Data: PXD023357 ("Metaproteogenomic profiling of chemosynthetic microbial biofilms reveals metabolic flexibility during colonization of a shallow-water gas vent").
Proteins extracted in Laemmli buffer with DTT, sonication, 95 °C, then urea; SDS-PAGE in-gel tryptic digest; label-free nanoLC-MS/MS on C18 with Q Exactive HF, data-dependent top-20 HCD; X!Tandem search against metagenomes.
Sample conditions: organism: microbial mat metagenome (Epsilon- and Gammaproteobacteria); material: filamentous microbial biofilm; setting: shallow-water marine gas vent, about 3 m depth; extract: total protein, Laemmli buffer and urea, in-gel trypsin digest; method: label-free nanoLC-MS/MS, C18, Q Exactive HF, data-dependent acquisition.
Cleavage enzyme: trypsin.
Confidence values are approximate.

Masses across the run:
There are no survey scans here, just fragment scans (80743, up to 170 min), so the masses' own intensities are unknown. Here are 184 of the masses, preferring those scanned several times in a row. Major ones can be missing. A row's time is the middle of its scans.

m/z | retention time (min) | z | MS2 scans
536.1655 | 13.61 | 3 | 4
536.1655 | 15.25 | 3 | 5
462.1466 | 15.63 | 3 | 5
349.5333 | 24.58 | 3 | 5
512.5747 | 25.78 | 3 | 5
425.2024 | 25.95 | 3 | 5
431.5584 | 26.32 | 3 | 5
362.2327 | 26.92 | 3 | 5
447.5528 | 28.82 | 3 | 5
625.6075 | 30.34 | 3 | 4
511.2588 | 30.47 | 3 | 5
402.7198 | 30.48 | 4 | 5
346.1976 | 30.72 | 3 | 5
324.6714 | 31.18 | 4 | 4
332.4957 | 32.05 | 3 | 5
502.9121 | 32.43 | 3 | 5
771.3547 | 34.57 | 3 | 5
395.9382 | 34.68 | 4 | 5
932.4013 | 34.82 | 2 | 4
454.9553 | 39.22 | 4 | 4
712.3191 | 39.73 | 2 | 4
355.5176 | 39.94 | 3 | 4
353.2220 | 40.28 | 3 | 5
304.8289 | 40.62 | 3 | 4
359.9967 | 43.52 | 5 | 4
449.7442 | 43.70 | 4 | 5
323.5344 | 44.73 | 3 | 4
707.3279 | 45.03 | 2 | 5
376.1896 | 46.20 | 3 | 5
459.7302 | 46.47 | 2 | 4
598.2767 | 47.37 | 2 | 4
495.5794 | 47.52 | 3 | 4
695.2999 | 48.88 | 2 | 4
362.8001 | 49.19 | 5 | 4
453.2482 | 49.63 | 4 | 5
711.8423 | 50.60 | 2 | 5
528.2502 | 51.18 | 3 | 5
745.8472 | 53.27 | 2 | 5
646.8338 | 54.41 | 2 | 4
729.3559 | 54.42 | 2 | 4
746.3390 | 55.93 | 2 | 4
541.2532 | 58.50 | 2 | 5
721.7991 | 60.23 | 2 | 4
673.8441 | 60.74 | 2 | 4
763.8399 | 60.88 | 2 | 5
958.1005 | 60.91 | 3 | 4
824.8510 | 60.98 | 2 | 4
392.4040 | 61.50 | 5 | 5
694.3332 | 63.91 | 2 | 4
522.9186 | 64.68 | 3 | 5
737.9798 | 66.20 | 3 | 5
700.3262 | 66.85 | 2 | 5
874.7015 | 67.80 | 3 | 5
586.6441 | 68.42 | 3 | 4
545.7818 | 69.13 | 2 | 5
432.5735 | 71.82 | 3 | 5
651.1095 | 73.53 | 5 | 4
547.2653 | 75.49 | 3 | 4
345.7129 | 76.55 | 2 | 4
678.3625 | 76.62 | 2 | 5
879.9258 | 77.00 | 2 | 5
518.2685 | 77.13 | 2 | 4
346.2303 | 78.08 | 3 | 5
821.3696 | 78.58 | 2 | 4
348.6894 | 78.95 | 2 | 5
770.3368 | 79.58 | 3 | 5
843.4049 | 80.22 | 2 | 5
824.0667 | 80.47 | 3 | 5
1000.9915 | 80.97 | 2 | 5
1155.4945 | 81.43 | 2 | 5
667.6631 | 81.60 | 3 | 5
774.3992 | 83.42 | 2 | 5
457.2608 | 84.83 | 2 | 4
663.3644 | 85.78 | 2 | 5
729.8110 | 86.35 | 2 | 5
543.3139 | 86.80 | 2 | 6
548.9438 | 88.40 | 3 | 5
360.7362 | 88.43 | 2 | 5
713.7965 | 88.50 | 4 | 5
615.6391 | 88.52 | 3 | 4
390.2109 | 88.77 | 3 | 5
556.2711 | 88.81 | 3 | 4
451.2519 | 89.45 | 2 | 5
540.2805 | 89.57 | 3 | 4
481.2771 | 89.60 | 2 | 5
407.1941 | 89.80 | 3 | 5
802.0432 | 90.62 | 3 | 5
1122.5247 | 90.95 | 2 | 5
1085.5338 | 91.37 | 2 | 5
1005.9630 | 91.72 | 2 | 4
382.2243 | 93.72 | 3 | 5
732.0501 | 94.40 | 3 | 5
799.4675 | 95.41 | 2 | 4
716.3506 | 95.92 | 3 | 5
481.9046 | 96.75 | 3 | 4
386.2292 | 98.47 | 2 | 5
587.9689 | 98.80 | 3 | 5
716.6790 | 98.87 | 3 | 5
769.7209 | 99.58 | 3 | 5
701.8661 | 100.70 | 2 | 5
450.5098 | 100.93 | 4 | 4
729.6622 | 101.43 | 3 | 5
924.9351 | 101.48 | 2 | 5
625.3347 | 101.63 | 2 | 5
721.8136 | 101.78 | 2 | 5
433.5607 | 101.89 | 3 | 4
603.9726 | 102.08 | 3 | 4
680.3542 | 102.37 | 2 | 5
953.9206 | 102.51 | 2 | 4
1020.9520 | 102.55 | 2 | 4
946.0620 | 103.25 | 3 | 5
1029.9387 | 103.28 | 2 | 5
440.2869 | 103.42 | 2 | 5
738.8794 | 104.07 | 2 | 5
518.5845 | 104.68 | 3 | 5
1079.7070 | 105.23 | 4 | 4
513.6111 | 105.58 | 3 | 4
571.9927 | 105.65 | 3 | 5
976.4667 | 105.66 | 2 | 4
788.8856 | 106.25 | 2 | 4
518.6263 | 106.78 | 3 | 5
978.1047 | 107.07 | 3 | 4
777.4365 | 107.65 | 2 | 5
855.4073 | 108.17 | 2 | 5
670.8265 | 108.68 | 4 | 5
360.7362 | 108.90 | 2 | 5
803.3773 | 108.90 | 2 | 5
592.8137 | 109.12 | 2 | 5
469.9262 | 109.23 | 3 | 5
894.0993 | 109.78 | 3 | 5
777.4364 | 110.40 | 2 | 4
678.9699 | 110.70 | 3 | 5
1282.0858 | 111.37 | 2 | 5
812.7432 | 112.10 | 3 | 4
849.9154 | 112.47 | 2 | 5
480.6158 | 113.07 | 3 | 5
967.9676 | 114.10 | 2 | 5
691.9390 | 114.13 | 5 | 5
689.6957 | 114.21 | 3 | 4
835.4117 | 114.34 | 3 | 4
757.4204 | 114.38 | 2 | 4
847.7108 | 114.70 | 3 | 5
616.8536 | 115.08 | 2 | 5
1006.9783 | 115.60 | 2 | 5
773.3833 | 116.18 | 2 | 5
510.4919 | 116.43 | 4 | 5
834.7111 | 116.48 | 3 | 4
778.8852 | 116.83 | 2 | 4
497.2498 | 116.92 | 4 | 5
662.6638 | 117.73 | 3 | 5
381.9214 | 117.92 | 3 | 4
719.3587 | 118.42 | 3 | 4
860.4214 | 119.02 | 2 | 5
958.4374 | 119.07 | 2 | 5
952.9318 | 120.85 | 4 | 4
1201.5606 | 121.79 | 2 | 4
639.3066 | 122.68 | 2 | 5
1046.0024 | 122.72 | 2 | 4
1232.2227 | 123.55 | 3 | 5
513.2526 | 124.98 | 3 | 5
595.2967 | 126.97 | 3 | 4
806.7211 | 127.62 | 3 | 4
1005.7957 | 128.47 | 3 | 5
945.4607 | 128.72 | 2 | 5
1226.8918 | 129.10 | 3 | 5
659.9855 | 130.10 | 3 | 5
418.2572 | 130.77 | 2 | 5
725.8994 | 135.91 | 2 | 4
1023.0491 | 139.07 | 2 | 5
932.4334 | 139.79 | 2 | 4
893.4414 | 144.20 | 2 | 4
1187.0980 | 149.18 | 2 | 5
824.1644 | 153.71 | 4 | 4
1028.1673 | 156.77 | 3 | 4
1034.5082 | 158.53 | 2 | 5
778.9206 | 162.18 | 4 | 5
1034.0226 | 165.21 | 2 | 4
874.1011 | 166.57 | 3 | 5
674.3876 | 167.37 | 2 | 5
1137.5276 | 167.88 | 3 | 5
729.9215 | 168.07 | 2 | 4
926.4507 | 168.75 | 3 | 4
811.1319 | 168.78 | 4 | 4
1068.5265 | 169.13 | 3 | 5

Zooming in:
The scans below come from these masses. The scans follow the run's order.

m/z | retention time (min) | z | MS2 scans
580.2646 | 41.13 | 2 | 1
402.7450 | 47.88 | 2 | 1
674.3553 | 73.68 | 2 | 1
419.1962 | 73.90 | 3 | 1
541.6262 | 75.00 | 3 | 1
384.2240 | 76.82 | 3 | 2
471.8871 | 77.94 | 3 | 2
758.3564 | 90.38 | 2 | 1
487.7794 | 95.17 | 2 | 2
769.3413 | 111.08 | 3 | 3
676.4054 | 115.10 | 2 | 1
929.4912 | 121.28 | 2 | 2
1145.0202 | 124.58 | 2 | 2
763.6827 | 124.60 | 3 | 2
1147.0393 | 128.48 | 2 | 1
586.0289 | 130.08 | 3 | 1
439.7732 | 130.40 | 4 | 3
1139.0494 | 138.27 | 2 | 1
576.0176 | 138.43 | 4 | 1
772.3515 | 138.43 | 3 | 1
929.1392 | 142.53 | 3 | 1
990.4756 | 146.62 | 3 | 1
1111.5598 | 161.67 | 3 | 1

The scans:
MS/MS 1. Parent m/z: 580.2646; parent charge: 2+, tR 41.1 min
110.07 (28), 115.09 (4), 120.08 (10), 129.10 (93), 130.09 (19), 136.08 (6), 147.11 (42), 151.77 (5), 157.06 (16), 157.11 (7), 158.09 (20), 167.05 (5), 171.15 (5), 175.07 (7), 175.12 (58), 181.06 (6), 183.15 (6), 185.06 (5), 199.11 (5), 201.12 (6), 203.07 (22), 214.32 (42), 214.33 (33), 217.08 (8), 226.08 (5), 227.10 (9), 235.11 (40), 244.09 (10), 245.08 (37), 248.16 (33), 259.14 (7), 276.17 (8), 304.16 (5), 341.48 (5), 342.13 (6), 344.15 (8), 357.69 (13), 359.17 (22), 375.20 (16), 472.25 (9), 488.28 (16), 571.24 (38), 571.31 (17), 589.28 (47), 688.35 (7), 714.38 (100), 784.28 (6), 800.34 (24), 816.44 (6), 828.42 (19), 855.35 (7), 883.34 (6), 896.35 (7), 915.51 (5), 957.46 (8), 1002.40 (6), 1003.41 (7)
Top hit: SDENPEIAER 0.99
Labelled peaks:
157.11 → y1-H2O+
158.09 → y1-NH3+
175.07 → a2+
175.12 → y1+
185.06 → b2-H2O+
203.07 → b2+
304.16 → y2+
357.69 → y6++
375.20 → y3+
488.28 → y4+
714.38 → y6+
828.42 → y7+
957.46 → y8+

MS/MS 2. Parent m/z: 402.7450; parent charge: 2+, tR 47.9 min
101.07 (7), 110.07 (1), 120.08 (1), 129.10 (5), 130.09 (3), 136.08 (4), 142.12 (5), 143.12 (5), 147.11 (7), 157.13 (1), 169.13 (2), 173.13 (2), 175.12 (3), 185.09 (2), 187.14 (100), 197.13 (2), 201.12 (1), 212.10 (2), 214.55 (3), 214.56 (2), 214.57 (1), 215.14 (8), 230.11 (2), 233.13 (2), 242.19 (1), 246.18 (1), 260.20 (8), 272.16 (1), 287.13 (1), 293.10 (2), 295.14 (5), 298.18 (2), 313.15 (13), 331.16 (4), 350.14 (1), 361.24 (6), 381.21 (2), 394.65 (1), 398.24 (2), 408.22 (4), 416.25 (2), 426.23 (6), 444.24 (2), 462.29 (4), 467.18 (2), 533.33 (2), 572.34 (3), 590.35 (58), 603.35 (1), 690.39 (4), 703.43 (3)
Top hit: TIGATTLK 0.98
Labelled peaks:
129.10 → y1-H2O+
130.09 → y1-NH3+
147.11 → y1+
187.14 → a2+
197.13 → b2-H2O+
212.10 → internal GAT-H2O
215.14 → b2+
230.11 → internal GAT
242.19 → y2-H2O+
260.20 → y2+
272.16 → b3+
331.16 → internal GATT
361.24 → y3+
416.25 → a5+
426.23 → b5-H2O+
444.24 → b5+
462.29 → y4+
533.33 → y5+
572.34 → y6-H2O+
590.35 → y6+
703.43 → y7+

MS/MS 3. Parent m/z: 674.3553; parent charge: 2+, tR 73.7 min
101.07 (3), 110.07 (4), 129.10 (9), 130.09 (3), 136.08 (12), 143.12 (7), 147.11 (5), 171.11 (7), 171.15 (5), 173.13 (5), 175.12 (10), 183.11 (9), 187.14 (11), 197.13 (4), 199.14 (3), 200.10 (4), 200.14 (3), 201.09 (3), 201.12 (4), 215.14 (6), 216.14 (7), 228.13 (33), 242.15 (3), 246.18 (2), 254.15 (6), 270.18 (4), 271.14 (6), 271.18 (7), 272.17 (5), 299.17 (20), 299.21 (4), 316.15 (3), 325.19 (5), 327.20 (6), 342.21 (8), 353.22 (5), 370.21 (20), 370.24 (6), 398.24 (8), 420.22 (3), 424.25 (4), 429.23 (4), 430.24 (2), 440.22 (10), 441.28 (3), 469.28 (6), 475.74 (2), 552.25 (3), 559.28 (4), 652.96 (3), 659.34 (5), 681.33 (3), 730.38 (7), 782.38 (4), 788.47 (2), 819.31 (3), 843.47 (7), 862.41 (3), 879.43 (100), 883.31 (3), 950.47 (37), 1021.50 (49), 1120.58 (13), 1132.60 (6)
Top hit: GAVVAAPTNFSGTR 0.99
Labelled peaks:
101.07 → a2+
143.12 → internal AV-CO
171.11 → internal AV
171.15 → internal VV-CO
175.12 → y1+
199.14 → internal VV
200.14 → a3+
228.13 → b3+
242.15 → internal VAA
270.18 → internal AVV
299.21 → a4+
327.20 → b4+
370.24 → a5+
398.24 → b5+
420.22 → y4+
440.22 → y8++
441.28 → a6+
469.28 → b6+
475.74 → y9++
681.33 → y6+
782.38 → y7+
862.41 → y8-NH3+
879.43 → y8+
950.47 → y9+
1021.50 → y10+
1120.58 → y11+

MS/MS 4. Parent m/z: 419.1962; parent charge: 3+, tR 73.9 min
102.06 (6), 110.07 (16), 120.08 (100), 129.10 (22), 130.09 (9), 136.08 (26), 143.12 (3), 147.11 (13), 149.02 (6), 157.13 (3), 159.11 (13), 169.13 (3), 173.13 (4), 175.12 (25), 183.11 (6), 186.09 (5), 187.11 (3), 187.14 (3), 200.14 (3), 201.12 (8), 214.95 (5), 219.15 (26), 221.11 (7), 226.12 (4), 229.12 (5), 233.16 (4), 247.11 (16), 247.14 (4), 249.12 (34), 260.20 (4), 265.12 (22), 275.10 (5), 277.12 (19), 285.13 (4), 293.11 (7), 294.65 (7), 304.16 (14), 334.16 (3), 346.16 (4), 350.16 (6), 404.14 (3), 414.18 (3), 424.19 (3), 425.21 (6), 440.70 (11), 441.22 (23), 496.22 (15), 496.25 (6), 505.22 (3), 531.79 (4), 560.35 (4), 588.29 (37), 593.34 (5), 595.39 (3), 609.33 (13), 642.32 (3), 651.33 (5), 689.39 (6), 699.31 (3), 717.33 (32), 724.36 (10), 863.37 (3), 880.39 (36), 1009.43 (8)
Top hit: VFEYEFHER 0.99
Labelled peaks:
102.06 → imm E
110.07 → imm H
120.08 → imm F
136.08 → imm Y
175.12 → y1+
219.15 → a2+
221.11 → y3++
247.14 → b2+
249.12 → internal FE-CO
265.12 → internal EY-CO
275.10 → internal EY-H2O
277.12 → internal FE
285.13 → internal FH
293.11 → internal EY
294.65 → y4++
304.16 → y2+
350.16 → y5-H2O++
414.18 → internal EFH
424.19 → y3-NH3+
440.70 → y6++
441.22 → y3+
496.22 → y7-H2O++
505.22 → y7++
588.29 → y4+
717.33 → y5+
863.37 → y6-NH3+
880.39 → y6+
1009.43 → y7+

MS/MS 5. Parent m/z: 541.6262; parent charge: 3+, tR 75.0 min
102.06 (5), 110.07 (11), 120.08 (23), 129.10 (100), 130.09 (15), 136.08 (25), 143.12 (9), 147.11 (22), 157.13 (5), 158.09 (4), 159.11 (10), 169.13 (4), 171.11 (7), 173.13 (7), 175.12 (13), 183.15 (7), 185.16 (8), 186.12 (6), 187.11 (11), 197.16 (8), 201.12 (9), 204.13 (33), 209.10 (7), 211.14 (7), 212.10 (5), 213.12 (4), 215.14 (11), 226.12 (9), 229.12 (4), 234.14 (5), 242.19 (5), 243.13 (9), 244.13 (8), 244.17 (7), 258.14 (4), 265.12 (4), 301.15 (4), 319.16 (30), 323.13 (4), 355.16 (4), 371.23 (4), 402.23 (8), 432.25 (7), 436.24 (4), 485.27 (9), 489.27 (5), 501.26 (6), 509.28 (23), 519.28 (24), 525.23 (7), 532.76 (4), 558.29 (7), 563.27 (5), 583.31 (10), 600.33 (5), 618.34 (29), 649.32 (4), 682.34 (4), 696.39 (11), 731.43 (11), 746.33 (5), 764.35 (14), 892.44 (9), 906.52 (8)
Top hit: KIEYDDKIVSLN[Deamidated]GK 0.99
Labelled peaks:
102.06 → imm E
129.10 → y1-H2O+
130.09 → y1-NH3+
136.08 → imm Y
147.11 → y1+
186.12 → y2-H2O+
187.11 → y2-NH3+
204.13 → y2+
242.19 → b2+
301.15 → y3-H2O+
319.16 → y3+
371.23 → b3+
432.25 → y4+
501.26 → y5-H2O+
519.28 → y5+
600.33 → y6-H2O+
618.34 → y6+
649.32 → b5+
682.34 → y12-H2O++
731.43 → y7+
746.33 → b6-H2O+
764.35 → b6+
892.44 → b7+

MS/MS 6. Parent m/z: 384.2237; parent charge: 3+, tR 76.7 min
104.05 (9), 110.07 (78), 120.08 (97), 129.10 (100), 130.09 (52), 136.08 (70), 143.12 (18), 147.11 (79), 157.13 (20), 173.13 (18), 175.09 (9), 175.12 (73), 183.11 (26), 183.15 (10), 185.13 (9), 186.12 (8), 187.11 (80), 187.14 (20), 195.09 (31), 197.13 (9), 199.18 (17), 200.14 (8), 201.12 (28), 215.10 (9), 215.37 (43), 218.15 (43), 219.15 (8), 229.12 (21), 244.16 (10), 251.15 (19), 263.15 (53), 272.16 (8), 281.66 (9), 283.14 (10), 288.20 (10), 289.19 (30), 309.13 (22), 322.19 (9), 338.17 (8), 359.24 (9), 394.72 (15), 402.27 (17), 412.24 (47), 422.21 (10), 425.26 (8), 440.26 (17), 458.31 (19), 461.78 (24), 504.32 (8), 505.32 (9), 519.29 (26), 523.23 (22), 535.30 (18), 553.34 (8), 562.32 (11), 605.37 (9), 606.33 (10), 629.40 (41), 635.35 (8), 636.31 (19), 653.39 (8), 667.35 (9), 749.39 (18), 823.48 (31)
Top hit: LDVGHNLLAAK 0.99
Labelled peaks:
110.07 → imm H
129.10 → y1-H2O+
130.09 → y1-NH3+
147.11 → y1+
200.14 → y2-H2O+
201.12 → a2+
218.15 → y2+
229.12 → b2+
272.16 → y3-NH3+
289.19 → y3+
309.13 → internal GHN
402.27 → y4+
412.24 → y8++
422.21 → internal GHNL
461.78 → y9++
519.29 → y10++
629.40 → y6+
636.31 → b6+
749.39 → b7+
823.48 → y8+

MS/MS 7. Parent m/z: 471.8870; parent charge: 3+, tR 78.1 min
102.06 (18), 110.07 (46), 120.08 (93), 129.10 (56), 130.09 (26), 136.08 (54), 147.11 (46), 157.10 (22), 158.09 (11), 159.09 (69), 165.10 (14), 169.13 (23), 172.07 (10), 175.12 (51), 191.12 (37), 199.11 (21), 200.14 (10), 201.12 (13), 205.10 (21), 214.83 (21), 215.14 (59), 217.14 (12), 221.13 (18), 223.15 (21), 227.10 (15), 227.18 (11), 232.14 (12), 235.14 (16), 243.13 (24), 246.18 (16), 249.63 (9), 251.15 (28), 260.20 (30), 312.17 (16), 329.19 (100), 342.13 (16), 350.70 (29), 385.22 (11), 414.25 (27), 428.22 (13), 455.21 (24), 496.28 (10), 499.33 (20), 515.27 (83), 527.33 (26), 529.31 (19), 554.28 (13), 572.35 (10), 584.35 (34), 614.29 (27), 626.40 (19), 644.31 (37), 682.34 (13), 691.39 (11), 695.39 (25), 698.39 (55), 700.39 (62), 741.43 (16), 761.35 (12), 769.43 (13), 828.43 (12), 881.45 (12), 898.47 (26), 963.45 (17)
Top hit: AFTMTTFGESHGK 0.90
Labelled peaks:
102.06 → imm E
110.07 → imm H
120.08 → imm F
129.10 → y1-H2O+
130.09 → y1-NH3+
147.11 → y1+
191.12 → a2+
428.22 → y4+
614.29 → y6+
761.35 → y7+
963.45 → y9+
Probably co-isolated: RIGSIGNAEWPGR, charge 3, m/z 471.58; its peaks: y1+ 175.12, y2+ 232.14, y3+ 329.19, b4+ 414.25, y4+ 515.27, b5+ 527.33, b6+ 584.35, y5+ 644.31, b7+ 698.39, b8+ 769.43, b9+ 898.47

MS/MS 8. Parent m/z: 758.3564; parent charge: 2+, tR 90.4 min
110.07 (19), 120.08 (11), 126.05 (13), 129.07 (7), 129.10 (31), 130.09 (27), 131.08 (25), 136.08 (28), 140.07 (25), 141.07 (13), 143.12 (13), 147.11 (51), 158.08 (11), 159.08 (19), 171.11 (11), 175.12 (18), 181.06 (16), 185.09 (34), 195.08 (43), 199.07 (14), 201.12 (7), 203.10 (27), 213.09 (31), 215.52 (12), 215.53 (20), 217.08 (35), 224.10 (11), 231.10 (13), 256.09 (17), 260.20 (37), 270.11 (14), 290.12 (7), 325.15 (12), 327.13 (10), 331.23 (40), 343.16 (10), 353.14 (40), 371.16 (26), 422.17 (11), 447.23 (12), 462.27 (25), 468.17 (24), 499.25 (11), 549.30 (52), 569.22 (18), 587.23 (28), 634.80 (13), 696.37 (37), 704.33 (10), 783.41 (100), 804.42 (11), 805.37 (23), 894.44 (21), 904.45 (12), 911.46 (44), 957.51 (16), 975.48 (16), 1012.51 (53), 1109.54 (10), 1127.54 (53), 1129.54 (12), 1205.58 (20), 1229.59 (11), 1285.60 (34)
Top hit: ETGTDTQSFSMALK 0.99
Labelled peaks:
120.08 → imm F
129.10 → y1-H2O+
130.09 → y1-NH3+
131.08 → internal TG-CO
141.07 → internal TG-H2O
147.11 → y1+
159.08 → internal TG
199.07 → internal TD-H2O
203.10 → a2+
213.09 → b2-H2O+
217.08 → internal TD
231.10 → b2+
260.20 → y2+
270.11 → b3-H2O+
290.12 → internal SMA
331.23 → y3+
371.16 → b4-H2O+
447.23 → y8-H2O++
462.27 → y4+
549.30 → y5+
587.23 → b6-H2O+
696.37 → y6+
783.41 → y7+
894.44 → y8-NH3+
911.46 → y8+
1012.51 → y9+
1127.54 → y10+
1285.60 → y12+

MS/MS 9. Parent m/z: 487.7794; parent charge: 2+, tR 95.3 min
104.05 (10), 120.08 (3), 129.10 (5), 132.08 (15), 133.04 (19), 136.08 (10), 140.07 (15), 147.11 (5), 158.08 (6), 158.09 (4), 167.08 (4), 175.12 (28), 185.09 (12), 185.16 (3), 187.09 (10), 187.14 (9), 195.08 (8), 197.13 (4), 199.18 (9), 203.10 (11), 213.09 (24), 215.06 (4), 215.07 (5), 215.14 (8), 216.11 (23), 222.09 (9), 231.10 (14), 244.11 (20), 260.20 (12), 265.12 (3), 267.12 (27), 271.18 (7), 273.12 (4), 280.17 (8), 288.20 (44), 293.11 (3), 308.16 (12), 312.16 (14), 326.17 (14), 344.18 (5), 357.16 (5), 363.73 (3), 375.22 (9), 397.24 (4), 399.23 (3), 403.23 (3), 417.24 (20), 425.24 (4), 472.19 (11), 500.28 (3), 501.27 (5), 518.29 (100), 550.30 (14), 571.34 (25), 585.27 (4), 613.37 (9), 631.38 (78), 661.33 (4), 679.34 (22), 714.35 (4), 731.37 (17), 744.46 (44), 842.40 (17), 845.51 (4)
Top hit: ETLLTEIR 0.99
Labelled peaks:
158.09 → y1-NH3+
175.12 → y1+
187.14 → internal TL-CO
197.13 → internal TL-H2O
203.10 → a2+
213.09 → b2-H2O+
215.14 → internal TL
231.10 → b2+
271.18 → y2-NH3+
288.20 → y2+
326.17 → b3-H2O+
344.18 → b3+
363.73 → y6-H2O++
399.23 → y3-H2O+
417.24 → y3+
500.28 → y4-H2O+
501.27 → y4-NH3+
518.29 → y4+
613.37 → y5-H2O+
631.38 → y5+
744.46 → y6+
845.51 → y7+

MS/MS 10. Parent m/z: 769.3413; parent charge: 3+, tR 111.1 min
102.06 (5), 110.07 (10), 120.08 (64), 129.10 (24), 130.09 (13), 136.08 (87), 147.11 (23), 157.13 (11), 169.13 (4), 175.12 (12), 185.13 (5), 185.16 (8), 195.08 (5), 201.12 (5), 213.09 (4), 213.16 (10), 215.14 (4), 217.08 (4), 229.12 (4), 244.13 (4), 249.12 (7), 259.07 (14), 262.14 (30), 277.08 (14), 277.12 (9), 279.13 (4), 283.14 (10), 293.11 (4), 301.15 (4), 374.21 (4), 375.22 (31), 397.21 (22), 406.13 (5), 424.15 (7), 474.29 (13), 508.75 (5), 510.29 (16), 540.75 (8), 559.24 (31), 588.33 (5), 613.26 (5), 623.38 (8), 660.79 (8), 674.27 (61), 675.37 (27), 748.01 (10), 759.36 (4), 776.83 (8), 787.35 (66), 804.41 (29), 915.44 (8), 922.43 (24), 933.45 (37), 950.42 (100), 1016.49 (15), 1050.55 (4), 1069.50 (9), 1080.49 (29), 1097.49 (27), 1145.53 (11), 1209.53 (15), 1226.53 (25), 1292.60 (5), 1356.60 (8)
Top hit: TREGN[Deamidated]DLYFEM[Oxidation]EESNVLDK 0.95
Labelled peaks:
102.06 → imm E
120.08 → imm F
129.10 → y1-H2O+
130.09 → y1-NH3+
136.08 → imm Y
147.11 → y1+
185.16 → internal VL-CO
201.12 → internal DL-CO
213.16 → internal VL
217.08 → internal ES
229.12 → internal DL
244.13 → y2-H2O+
249.12 → internal FE-CO
259.07 → internal EM[Oxidation]-H2O
262.14 → y2+
277.08 → internal EM[Oxidation]
277.12 → internal FE
301.15 → internal SNV
375.22 → y3+
406.13 → internal EM[Oxidation]E
424.15 → internal FEM[Oxidation]
474.29 → y4+
508.75 → y9-CH4SO++
540.75 → y9++
559.24 → b5+
588.33 → y5+
674.27 → b6+
675.37 → y6+
748.01 → precursor-CH4SO+++
759.36 → a7+
787.35 → b7+
804.41 → y7+
915.44 → y8-H2O+
922.43 → a8+
933.45 → y8+
950.42 → b8+
1016.49 → y9-CH4SO+
1069.50 → a9+
1080.49 → y9+
1097.49 → b9+
1145.53 → y10-CH4SO+
1209.53 → y10+
1226.53 → b10+
1292.60 → y11-CH4SO+
1356.60 → y11+

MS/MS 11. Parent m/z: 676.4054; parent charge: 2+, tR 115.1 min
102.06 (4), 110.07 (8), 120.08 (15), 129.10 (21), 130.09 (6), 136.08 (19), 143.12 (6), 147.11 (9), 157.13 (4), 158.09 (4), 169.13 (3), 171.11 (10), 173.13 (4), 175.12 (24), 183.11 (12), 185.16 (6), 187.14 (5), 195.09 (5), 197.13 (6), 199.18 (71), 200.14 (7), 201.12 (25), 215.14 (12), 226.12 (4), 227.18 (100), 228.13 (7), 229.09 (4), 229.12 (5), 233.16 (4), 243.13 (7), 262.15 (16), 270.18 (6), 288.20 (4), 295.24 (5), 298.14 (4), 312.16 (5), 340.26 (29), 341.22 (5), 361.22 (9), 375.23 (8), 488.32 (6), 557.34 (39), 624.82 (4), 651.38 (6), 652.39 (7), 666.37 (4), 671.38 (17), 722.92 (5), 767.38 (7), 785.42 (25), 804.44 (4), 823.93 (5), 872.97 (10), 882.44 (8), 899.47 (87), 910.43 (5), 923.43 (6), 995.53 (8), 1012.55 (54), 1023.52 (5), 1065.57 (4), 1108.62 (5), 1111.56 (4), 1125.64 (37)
Top hit: ILLINNNPVVSR 0.99
Labelled peaks:
158.09 → y1-NH3+
169.13 → internal PV-CO
175.12 → y1+
197.13 → internal PV
199.18 → a2+
200.14 → internal IN-CO
227.18 → b2+
228.13 → internal IN
229.09 → internal NN
262.15 → y2+
340.26 → b3+
341.22 → internal LIN
361.22 → y3+
557.34 → y5+
671.38 → y6+
785.42 → y7+
882.44 → y8-NH3+
899.47 → y8+
995.53 → y9-NH3+
1012.55 → y9+
1125.64 → y10+

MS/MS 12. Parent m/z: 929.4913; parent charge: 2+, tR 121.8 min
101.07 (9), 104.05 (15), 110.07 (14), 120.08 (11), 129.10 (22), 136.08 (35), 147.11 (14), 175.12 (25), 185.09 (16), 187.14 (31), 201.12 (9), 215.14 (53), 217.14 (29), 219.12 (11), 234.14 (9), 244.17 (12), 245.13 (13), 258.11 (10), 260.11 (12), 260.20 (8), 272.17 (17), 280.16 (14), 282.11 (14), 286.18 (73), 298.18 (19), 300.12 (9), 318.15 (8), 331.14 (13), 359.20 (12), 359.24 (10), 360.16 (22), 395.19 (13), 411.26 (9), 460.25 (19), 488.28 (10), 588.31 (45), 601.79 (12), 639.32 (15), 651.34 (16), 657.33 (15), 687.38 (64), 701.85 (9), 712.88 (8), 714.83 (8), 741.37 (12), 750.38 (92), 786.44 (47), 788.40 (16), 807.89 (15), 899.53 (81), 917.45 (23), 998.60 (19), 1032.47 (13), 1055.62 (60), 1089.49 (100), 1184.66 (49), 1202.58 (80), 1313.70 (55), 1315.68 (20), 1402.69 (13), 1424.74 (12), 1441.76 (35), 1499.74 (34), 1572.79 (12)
Top hit: none found

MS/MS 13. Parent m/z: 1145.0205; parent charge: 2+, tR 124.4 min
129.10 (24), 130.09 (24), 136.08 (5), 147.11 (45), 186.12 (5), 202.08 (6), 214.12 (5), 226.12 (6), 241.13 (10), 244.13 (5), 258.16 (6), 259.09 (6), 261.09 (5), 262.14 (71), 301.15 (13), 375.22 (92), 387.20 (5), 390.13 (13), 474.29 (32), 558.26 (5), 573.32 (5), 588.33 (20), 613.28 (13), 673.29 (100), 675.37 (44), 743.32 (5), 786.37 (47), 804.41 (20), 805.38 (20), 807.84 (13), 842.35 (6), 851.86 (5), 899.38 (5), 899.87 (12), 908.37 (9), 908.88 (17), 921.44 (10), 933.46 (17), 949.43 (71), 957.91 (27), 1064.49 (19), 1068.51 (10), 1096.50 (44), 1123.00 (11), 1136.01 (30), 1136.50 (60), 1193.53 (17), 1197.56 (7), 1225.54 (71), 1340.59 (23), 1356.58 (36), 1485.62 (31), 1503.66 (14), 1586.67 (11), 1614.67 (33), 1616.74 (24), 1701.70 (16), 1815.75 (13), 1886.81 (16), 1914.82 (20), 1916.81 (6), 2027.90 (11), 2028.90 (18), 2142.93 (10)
Relative to scan 10, this peptide measures about 16.98 Da lighter. Recurring here: that scan's y1+, y2+, y3+, y4+, y5+, y6+ and y7+.
Top hit: TREGNDLYFEMEESNVLDK 0.99
Labelled peaks:
129.10 → y1-H2O+
130.09 → y1-NH3+
136.08 → imm Y
147.11 → y1+
186.12 → internal NV-CO
202.08 → internal SN
214.12 → internal NV
241.13 → b2-NH3+
244.13 → y2-H2O+
258.16 → b2+
259.09 → internal EE
261.09 → internal EM
262.14 → y2+
301.15 → internal SNV
375.22 → y3+
387.20 → b3+
390.13 → internal EME
474.29 → y4+
558.26 → b5+
588.33 → y5+
613.28 → b10++
673.29 → b6+
675.37 → y6+
743.32 → b12++
786.37 → b7+
804.41 → y7+
807.84 → b13++
842.35 → b14-H2O++
899.38 → b15-H2O++
899.87 → b15-NH3++
908.37 → b15++
908.88 → b15++ M+1
921.44 → a8+
949.43 → b8+
957.91 → b16++
1064.49 → y9+
1068.51 → a9+
1096.50 → b9+
1136.01 → precursor-H2O++
1136.50 → precursor-NH3++
1193.53 → y10+
1225.54 → b10+
1340.59 → y11+
1356.58 → b11+
1485.62 → b12+
1503.66 → y12+
1586.67 → a13+
1614.67 → b13+
1616.74 → y13+
1701.70 → b14+
1815.75 → b15+
1886.81 → a16+
1914.82 → b16+
2027.90 → b17+
2028.90 → b17+ M+1
2142.93 → b18+

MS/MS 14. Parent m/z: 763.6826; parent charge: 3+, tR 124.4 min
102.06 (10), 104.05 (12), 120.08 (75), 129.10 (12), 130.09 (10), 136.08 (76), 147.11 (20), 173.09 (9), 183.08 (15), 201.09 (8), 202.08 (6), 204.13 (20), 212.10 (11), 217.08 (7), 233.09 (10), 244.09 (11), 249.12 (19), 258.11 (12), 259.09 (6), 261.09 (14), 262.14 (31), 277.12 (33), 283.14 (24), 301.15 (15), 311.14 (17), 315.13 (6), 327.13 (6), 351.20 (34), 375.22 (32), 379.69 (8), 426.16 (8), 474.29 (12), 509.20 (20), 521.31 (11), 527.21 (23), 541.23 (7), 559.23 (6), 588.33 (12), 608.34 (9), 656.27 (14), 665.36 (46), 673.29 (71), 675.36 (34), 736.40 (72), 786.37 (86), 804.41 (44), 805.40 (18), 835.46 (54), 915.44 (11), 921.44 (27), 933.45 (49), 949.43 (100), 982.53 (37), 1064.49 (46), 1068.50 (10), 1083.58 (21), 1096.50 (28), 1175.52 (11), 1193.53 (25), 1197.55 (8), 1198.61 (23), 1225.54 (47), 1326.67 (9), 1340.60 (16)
Same neutral mass as scan 13, in a different charge state and at about the same time. Recurring here: that scan's y3+, y4+, y5+, y6+, y7+, y9+, y10+ and y11+.
Top hit: TREGNDLYFEMEESNVLDK 0.99
Labelled peaks:
102.06 → imm E
104.05 → imm M
120.08 → imm F
129.10 → y1-H2O+
130.09 → y1-NH3+
136.08 → imm Y
147.11 → y1+
202.08 → internal SN
217.08 → internal ES
233.09 → internal EM-CO
249.12 → internal FE-CO
259.09 → internal EE
261.09 → internal EM
262.14 → y2+
277.12 → internal FE
283.14 → internal SNV-H2O
301.15 → internal SNV
375.22 → y3+
474.29 → y4+
588.33 → y5+
656.27 → b6-NH3+
673.29 → b6+
675.36 → y6+
786.37 → b7+
804.41 → y7+
915.44 → y8-H2O+
921.44 → a8+
933.45 → y8+
949.43 → b8+
1064.49 → y9+
1068.50 → a9+
1096.50 → b9+
1175.52 → y10-H2O+
1193.53 → y10+
1197.55 → a10+
1225.54 → b10+
1340.60 → y11+

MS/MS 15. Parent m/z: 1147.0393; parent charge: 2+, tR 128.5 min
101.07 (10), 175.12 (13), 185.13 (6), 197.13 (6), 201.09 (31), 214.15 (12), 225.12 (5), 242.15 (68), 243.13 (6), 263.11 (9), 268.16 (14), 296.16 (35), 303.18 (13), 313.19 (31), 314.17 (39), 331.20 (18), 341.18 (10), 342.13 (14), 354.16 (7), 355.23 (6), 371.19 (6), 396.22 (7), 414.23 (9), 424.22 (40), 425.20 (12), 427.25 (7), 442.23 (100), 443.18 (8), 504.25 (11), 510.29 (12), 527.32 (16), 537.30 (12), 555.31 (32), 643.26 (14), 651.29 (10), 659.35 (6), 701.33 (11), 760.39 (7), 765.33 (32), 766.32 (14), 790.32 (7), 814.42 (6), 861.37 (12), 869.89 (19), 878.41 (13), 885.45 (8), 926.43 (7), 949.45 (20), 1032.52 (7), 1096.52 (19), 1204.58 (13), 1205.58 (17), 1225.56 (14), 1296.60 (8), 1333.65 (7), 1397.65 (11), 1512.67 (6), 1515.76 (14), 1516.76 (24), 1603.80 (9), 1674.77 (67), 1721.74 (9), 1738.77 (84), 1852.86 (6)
Top hit: EALQIPEDTAEFAINM[Oxidation]SNQR 0.99
Labelled peaks:
101.07 → imm Q
175.12 → y1+
185.13 → internal AL
201.09 → b2+
214.15 → internal LQ-CO
242.15 → internal LQ
296.16 → b3-H2O+
303.18 → y2+
313.19 → internal ALQ
314.17 → b3+
342.13 → internal PED
355.23 → internal LQI
414.23 → a4+
424.22 → b4-H2O+
425.20 → b4-NH3+
442.23 → b4+
443.18 → internal PEDT
504.25 → y4+
527.32 → a5+
537.30 → b5-H2O+
555.31 → b5+
643.26 → internal PEDTAE
651.29 → y5+
701.33 → y6-CH4SO+
765.33 → y6+
814.42 → y7-CH4SO+
861.37 → y15-NH3++
869.89 → y15++
878.41 → y7+
885.45 → y8-CH4SO+
926.43 → y16++
949.45 → y8+
1032.52 → y9-CH4SO+
1096.52 → y9+
1225.56 → y10+
1296.60 → y11+
1333.65 → y12-CH4SO+
1397.65 → y12+
1512.67 → y13+
1674.77 → y15-CH4SO+
1721.74 → y15-NH3+
1738.77 → y15+

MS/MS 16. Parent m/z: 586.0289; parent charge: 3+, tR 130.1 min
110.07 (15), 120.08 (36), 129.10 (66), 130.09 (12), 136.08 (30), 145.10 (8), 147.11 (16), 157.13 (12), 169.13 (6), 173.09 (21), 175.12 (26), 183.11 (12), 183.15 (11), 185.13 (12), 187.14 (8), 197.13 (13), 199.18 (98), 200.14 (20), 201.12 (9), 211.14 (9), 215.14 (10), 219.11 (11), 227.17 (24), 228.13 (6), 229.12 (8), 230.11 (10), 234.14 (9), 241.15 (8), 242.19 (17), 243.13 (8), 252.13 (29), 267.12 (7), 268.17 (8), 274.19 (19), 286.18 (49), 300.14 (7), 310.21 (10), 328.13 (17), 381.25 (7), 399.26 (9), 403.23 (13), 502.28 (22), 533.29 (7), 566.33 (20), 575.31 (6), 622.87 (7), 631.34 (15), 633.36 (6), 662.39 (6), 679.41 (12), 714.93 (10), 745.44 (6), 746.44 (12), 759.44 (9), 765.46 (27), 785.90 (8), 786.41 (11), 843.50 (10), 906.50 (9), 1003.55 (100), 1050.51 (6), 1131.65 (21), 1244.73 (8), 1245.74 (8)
Top hit: no reliable match

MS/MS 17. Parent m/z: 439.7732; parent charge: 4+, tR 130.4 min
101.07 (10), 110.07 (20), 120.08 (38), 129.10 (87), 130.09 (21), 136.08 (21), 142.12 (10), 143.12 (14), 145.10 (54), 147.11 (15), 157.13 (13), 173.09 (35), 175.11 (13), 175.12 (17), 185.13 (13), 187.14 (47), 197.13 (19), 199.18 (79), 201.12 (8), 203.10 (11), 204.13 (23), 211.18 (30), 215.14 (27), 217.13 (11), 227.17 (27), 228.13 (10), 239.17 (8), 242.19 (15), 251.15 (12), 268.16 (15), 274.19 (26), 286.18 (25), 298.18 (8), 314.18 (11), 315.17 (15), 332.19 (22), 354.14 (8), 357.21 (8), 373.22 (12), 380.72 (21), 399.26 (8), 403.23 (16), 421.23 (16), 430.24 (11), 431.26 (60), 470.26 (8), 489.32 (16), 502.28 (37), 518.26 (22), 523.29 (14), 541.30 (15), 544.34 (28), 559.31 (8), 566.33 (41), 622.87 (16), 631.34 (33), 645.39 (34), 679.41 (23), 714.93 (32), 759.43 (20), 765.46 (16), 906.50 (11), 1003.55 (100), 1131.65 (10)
Top hit: unknown

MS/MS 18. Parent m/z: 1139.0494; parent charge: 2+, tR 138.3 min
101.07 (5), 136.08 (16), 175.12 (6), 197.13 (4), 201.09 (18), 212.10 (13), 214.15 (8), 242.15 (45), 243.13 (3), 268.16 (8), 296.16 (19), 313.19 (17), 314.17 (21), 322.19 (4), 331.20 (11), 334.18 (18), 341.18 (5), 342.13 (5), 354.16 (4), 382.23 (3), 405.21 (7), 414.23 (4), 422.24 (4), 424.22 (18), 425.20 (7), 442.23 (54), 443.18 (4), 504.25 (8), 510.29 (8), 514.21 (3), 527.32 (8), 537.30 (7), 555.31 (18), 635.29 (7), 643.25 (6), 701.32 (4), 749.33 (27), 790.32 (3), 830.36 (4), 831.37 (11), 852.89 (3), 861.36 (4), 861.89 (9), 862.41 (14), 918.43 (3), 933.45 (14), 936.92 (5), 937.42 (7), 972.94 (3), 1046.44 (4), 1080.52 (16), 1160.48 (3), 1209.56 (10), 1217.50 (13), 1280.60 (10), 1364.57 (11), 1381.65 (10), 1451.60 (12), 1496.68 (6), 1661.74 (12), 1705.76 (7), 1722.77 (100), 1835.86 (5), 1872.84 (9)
Against scan 15, this peptide measures about 15.98 Da lighter. Shared peaks include scan 15's b2+, b3+, b4+, b5+, y1+ and y4+. Moved by the same mass: scan 15's y5+ to 635.29, y6+ to 749.33, y7+ to 862.41, y8+ to 933.45, y9+ to 1080.52.
Top hit: EALQIPEDTAEFAINMSNQR 0.99
Labelled peaks:
101.07 → imm Q
175.12 → y1+
201.09 → b2+
214.15 → internal LQ-CO
242.15 → internal LQ
296.16 → b3-H2O+
313.19 → internal ALQ
314.17 → b3+
342.13 → internal PED
414.23 → a4+
424.22 → b4-H2O+
425.20 → b4-NH3+
442.23 → b4+
443.18 → internal PEDT
504.25 → y4+
514.21 → internal PEDTA
527.32 → a5+
537.30 → b5-H2O+
555.31 → b5+
635.29 → y5+
643.25 → internal PEDTAE
749.33 → y6+
852.89 → y15-H2O++
861.89 → y15++
862.41 → y7+
918.43 → y16++
933.45 → y8+
1080.52 → y9+
1209.56 → y10+
1280.60 → y11+
1381.65 → y12+
1496.68 → y13+
1705.76 → y15-NH3+
1722.77 → y15+
1835.86 → y16+

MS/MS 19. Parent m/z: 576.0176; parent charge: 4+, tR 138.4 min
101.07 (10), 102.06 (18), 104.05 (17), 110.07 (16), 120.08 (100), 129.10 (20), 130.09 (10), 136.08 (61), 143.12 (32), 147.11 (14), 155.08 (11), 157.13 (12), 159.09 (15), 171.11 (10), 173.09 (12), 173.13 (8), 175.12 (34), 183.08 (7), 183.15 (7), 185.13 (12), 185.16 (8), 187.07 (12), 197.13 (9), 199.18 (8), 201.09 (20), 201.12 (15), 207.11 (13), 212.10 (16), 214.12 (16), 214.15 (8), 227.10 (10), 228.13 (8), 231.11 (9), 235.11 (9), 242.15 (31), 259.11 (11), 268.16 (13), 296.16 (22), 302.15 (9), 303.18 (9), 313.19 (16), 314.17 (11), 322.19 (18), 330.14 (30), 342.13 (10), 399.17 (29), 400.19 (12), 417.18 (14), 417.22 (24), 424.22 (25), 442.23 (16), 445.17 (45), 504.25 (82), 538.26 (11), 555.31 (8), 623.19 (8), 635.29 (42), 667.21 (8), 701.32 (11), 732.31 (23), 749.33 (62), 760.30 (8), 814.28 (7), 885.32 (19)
Against scan 18, this peptide measures about 23.96 Da heavier. The peaks in common include scan 18's b2+, b3+, b4+, b5+, y1+, y4+, y5+ and y6+.
Top hit: EALQIPEDTAEFAINMSNQR with an aluminium ion in place of three protons (+23.958 Da); the site is not settled 0.90
Labelled peaks:
101.07 → imm Q
102.06 → a1+
104.05 → imm M
120.08 → imm F
157.13 → internal AL-CO
173.09 → a2+
175.12 → y1+
183.08 → b2-H2O+
185.13 → internal AL
201.09 → b2+
214.15 → internal LQ-CO
227.10 → internal PE
228.13 → internal IN
242.15 → internal LQ
296.16 → b3-H2O+
303.18 → y2+
313.19 → internal ALQ
314.17 → b3+
342.13 → internal PED
400.19 → y3-NH3+
417.22 → y3+
424.22 → b4-H2O+
442.23 → b4+
504.25 → y4+
555.31 → b5+
635.29 → y5+
667.21 → internal PEDTAE[Cation:Al]
732.31 → y6-NH3+
749.33 → y6+

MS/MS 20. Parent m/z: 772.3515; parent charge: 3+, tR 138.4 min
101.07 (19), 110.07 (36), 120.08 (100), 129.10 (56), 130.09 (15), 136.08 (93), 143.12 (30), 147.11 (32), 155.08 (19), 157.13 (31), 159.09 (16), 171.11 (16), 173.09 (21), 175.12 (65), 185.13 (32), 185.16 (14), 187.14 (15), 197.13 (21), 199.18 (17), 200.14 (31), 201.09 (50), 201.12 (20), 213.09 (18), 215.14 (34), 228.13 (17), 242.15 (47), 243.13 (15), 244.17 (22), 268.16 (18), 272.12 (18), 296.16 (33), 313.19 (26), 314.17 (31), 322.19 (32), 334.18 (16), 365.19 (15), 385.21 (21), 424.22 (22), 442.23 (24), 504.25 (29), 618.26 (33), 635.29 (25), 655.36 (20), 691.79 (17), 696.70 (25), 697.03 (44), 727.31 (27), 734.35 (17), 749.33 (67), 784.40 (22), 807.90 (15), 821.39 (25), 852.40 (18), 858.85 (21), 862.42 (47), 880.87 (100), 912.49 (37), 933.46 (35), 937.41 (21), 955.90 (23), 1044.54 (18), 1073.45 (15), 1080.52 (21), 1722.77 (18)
Relative to scan 18, this peptide measures about 37.95 Da heavier. Recurring here: scan 18's b4+, y1+, y4+, y5+, y6+, y7+, y8+ and y9+. Shifted by that mass, divided by the ion's charge: scan 18's y15++ to 880.87, y16++ to 937.41.
Top hit: EALQIPEDTAEFAINMSNQR plus a potassium ion in place of a proton (+37.956 Da), site not determined 0.90
Labelled peaks:
101.07 → imm Q
120.08 → imm F
173.09 → a2+
175.12 → y1+
201.09 → b2+
296.16 → b3-H2O+
313.19 → internal ALQ
314.17 → b3+
424.22 → b4-H2O+
442.23 → b4+
504.25 → y4+
635.29 → y5+
749.33 → y6+
862.42 → y7+
880.87 → y15++
933.46 → y8+
937.41 → y16++
1080.52 → y9+

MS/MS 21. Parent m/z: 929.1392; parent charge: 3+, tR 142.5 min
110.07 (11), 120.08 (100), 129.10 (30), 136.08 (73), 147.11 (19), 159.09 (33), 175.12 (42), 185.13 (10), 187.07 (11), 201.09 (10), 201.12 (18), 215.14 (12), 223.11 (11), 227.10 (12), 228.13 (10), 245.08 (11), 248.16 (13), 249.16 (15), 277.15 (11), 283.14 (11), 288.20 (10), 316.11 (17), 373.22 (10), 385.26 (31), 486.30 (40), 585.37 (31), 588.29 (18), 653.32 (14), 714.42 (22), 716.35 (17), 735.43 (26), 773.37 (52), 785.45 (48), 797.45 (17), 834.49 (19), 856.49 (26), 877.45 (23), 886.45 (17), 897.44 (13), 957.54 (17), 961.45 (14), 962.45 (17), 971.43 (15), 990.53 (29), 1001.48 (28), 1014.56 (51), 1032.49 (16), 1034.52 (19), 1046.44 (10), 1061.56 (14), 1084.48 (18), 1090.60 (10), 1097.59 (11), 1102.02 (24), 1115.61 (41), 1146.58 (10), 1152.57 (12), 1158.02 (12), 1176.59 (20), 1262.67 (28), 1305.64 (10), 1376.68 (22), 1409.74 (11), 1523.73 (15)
Top hit: ITRDEVYIADEAFFTGTAAEVTPIR 0.99
Labelled peaks:
120.08 → imm F
136.08 → imm Y
175.12 → y1+
185.13 → internal IA
187.07 → internal AD
201.09 → internal EA
201.12 → internal VT
215.14 → b2+
245.08 → internal DE
249.16 → internal YI-CO
277.15 → internal YI
288.20 → y2+
316.11 → internal ADE
385.26 → y3+
486.30 → y4+
585.37 → y5+
653.32 → b11++
714.42 → y6+
785.45 → y7+
856.49 → y8+
877.45 → b7+
957.54 → y9+
990.53 → b8+
1014.56 → y10+
1061.56 → b9+
1097.59 → y11-H2O+
1115.61 → y11+
1176.59 → b10+
1262.67 → y12+
1305.64 → b11+
1376.68 → b12+
1409.74 → y13+
1523.73 → b13+

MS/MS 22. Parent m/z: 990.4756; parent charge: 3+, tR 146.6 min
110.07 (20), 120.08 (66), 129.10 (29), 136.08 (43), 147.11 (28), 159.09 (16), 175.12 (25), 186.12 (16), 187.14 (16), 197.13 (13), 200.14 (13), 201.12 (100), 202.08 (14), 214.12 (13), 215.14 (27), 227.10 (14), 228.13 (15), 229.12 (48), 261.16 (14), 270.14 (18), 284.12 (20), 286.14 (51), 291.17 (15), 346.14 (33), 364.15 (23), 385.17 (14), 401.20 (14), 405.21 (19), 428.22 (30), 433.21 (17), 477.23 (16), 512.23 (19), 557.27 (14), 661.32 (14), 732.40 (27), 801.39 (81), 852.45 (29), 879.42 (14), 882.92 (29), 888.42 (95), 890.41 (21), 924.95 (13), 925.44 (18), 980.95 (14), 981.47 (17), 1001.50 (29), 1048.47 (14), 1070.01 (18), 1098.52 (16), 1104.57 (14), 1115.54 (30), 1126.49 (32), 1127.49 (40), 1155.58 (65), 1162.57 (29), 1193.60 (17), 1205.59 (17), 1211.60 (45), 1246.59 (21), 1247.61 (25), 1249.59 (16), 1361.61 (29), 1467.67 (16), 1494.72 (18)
Top hit: DLGFDLLVHSNPEGIDMNISPFEHGSK picked at isotope +1 0.99
Labelled peaks:
110.07 → imm H
120.08 → imm F
129.10 → y1-H2O+
147.11 → y1+
200.14 → internal NI-CO
201.12 → a2+
202.08 → internal SN
227.10 → internal PE
228.13 → internal NI
229.12 → b2+
284.12 → internal PEG
286.14 → b3+
291.17 → y3+
401.20 → y7++
405.21 → a4+
428.22 → y4+
433.21 → b4+
512.23 → internal PEGID
557.27 → y5+
661.32 → b6+
801.39 → y7+
879.42 → y16++
888.42 → y8+
1001.50 → y9+
1048.47 → y19++
1098.52 → y10-NH3+
1115.54 → y10+
1193.60 → b11-H2O+
1211.60 → b11+
1246.59 → y11+
1361.61 → y12+
1494.72 → b14+

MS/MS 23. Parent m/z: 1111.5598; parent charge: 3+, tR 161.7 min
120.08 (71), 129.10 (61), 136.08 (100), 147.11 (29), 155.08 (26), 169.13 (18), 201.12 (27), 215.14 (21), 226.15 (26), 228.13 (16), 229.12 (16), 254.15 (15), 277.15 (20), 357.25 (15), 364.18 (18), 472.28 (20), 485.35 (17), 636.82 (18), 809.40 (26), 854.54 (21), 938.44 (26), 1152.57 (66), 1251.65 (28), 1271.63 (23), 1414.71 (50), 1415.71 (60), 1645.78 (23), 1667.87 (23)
Top hit: YLSQPFHVAEVFTGSPGVYVTLEDTIEGFK picked at isotope +2 0.90
Labelled peaks:
120.08 → imm F
129.10 → y1-H2O+
136.08 → imm Y
147.11 → y1+
155.08 → internal PG
201.12 → internal LS
215.14 → internal TL
229.12 → internal EV
254.15 → internal PGV
277.15 → b2+
364.18 → b3+
809.40 → y7+
938.44 → y8+
1152.57 → y10+
1251.65 → y11+
1271.63 → b11+
1414.71 → y12+
1415.71 → y12+ M+1
1645.78 → b15-H2O+

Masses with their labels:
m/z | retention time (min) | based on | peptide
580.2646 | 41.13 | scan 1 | SDENPEIAER
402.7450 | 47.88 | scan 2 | TIGATTLK
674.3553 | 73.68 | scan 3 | GAVVAAPTNFSGTR
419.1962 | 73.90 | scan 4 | VFEYEFHER
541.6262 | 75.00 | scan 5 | KIEYDDKIVSLN[Deamidated]GK
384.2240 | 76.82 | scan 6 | LDVGHNLLAAK
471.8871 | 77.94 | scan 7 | AFTMTTFGESHGK
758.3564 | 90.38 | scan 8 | ETGTDTQSFSMALK
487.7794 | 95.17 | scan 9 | ETLLTEIR
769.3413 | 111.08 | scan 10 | TREGN[Deamidated]DLYFEM[Oxidation]EESNVLDK
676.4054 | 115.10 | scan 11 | ILLINNNPVVSR
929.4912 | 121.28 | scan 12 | unknown
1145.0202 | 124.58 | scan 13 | TREGNDLYFEMEESNVLDK
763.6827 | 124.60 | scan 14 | TREGNDLYFEMEESNVLDK
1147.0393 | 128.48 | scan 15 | EALQIPEDTAEFAINM[Oxidation]SNQR
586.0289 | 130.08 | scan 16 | unknown
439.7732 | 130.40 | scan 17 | unknown
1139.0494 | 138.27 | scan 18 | EALQIPEDTAEFAINMSNQR
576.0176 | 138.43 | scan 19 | EALQIPEDTAEFAINMSNQR, carrying an aluminium ion in place of three protons (+23.958 Da) at an undetermined site
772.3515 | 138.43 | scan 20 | EALQIPEDTAEFAINMSNQR plus a potassium ion in place of a proton (+37.956 Da), site not determined
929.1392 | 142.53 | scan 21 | ITRDEVYIADEAFFTGTAAEVTPIR
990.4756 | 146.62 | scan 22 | DLGFDLLVHSNPEGIDMNISPFEHGSK picked at isotope +1
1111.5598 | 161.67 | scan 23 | YLSQPFHVAEVFTGSPGVYVTLEDTIEGFK picked at isotope +2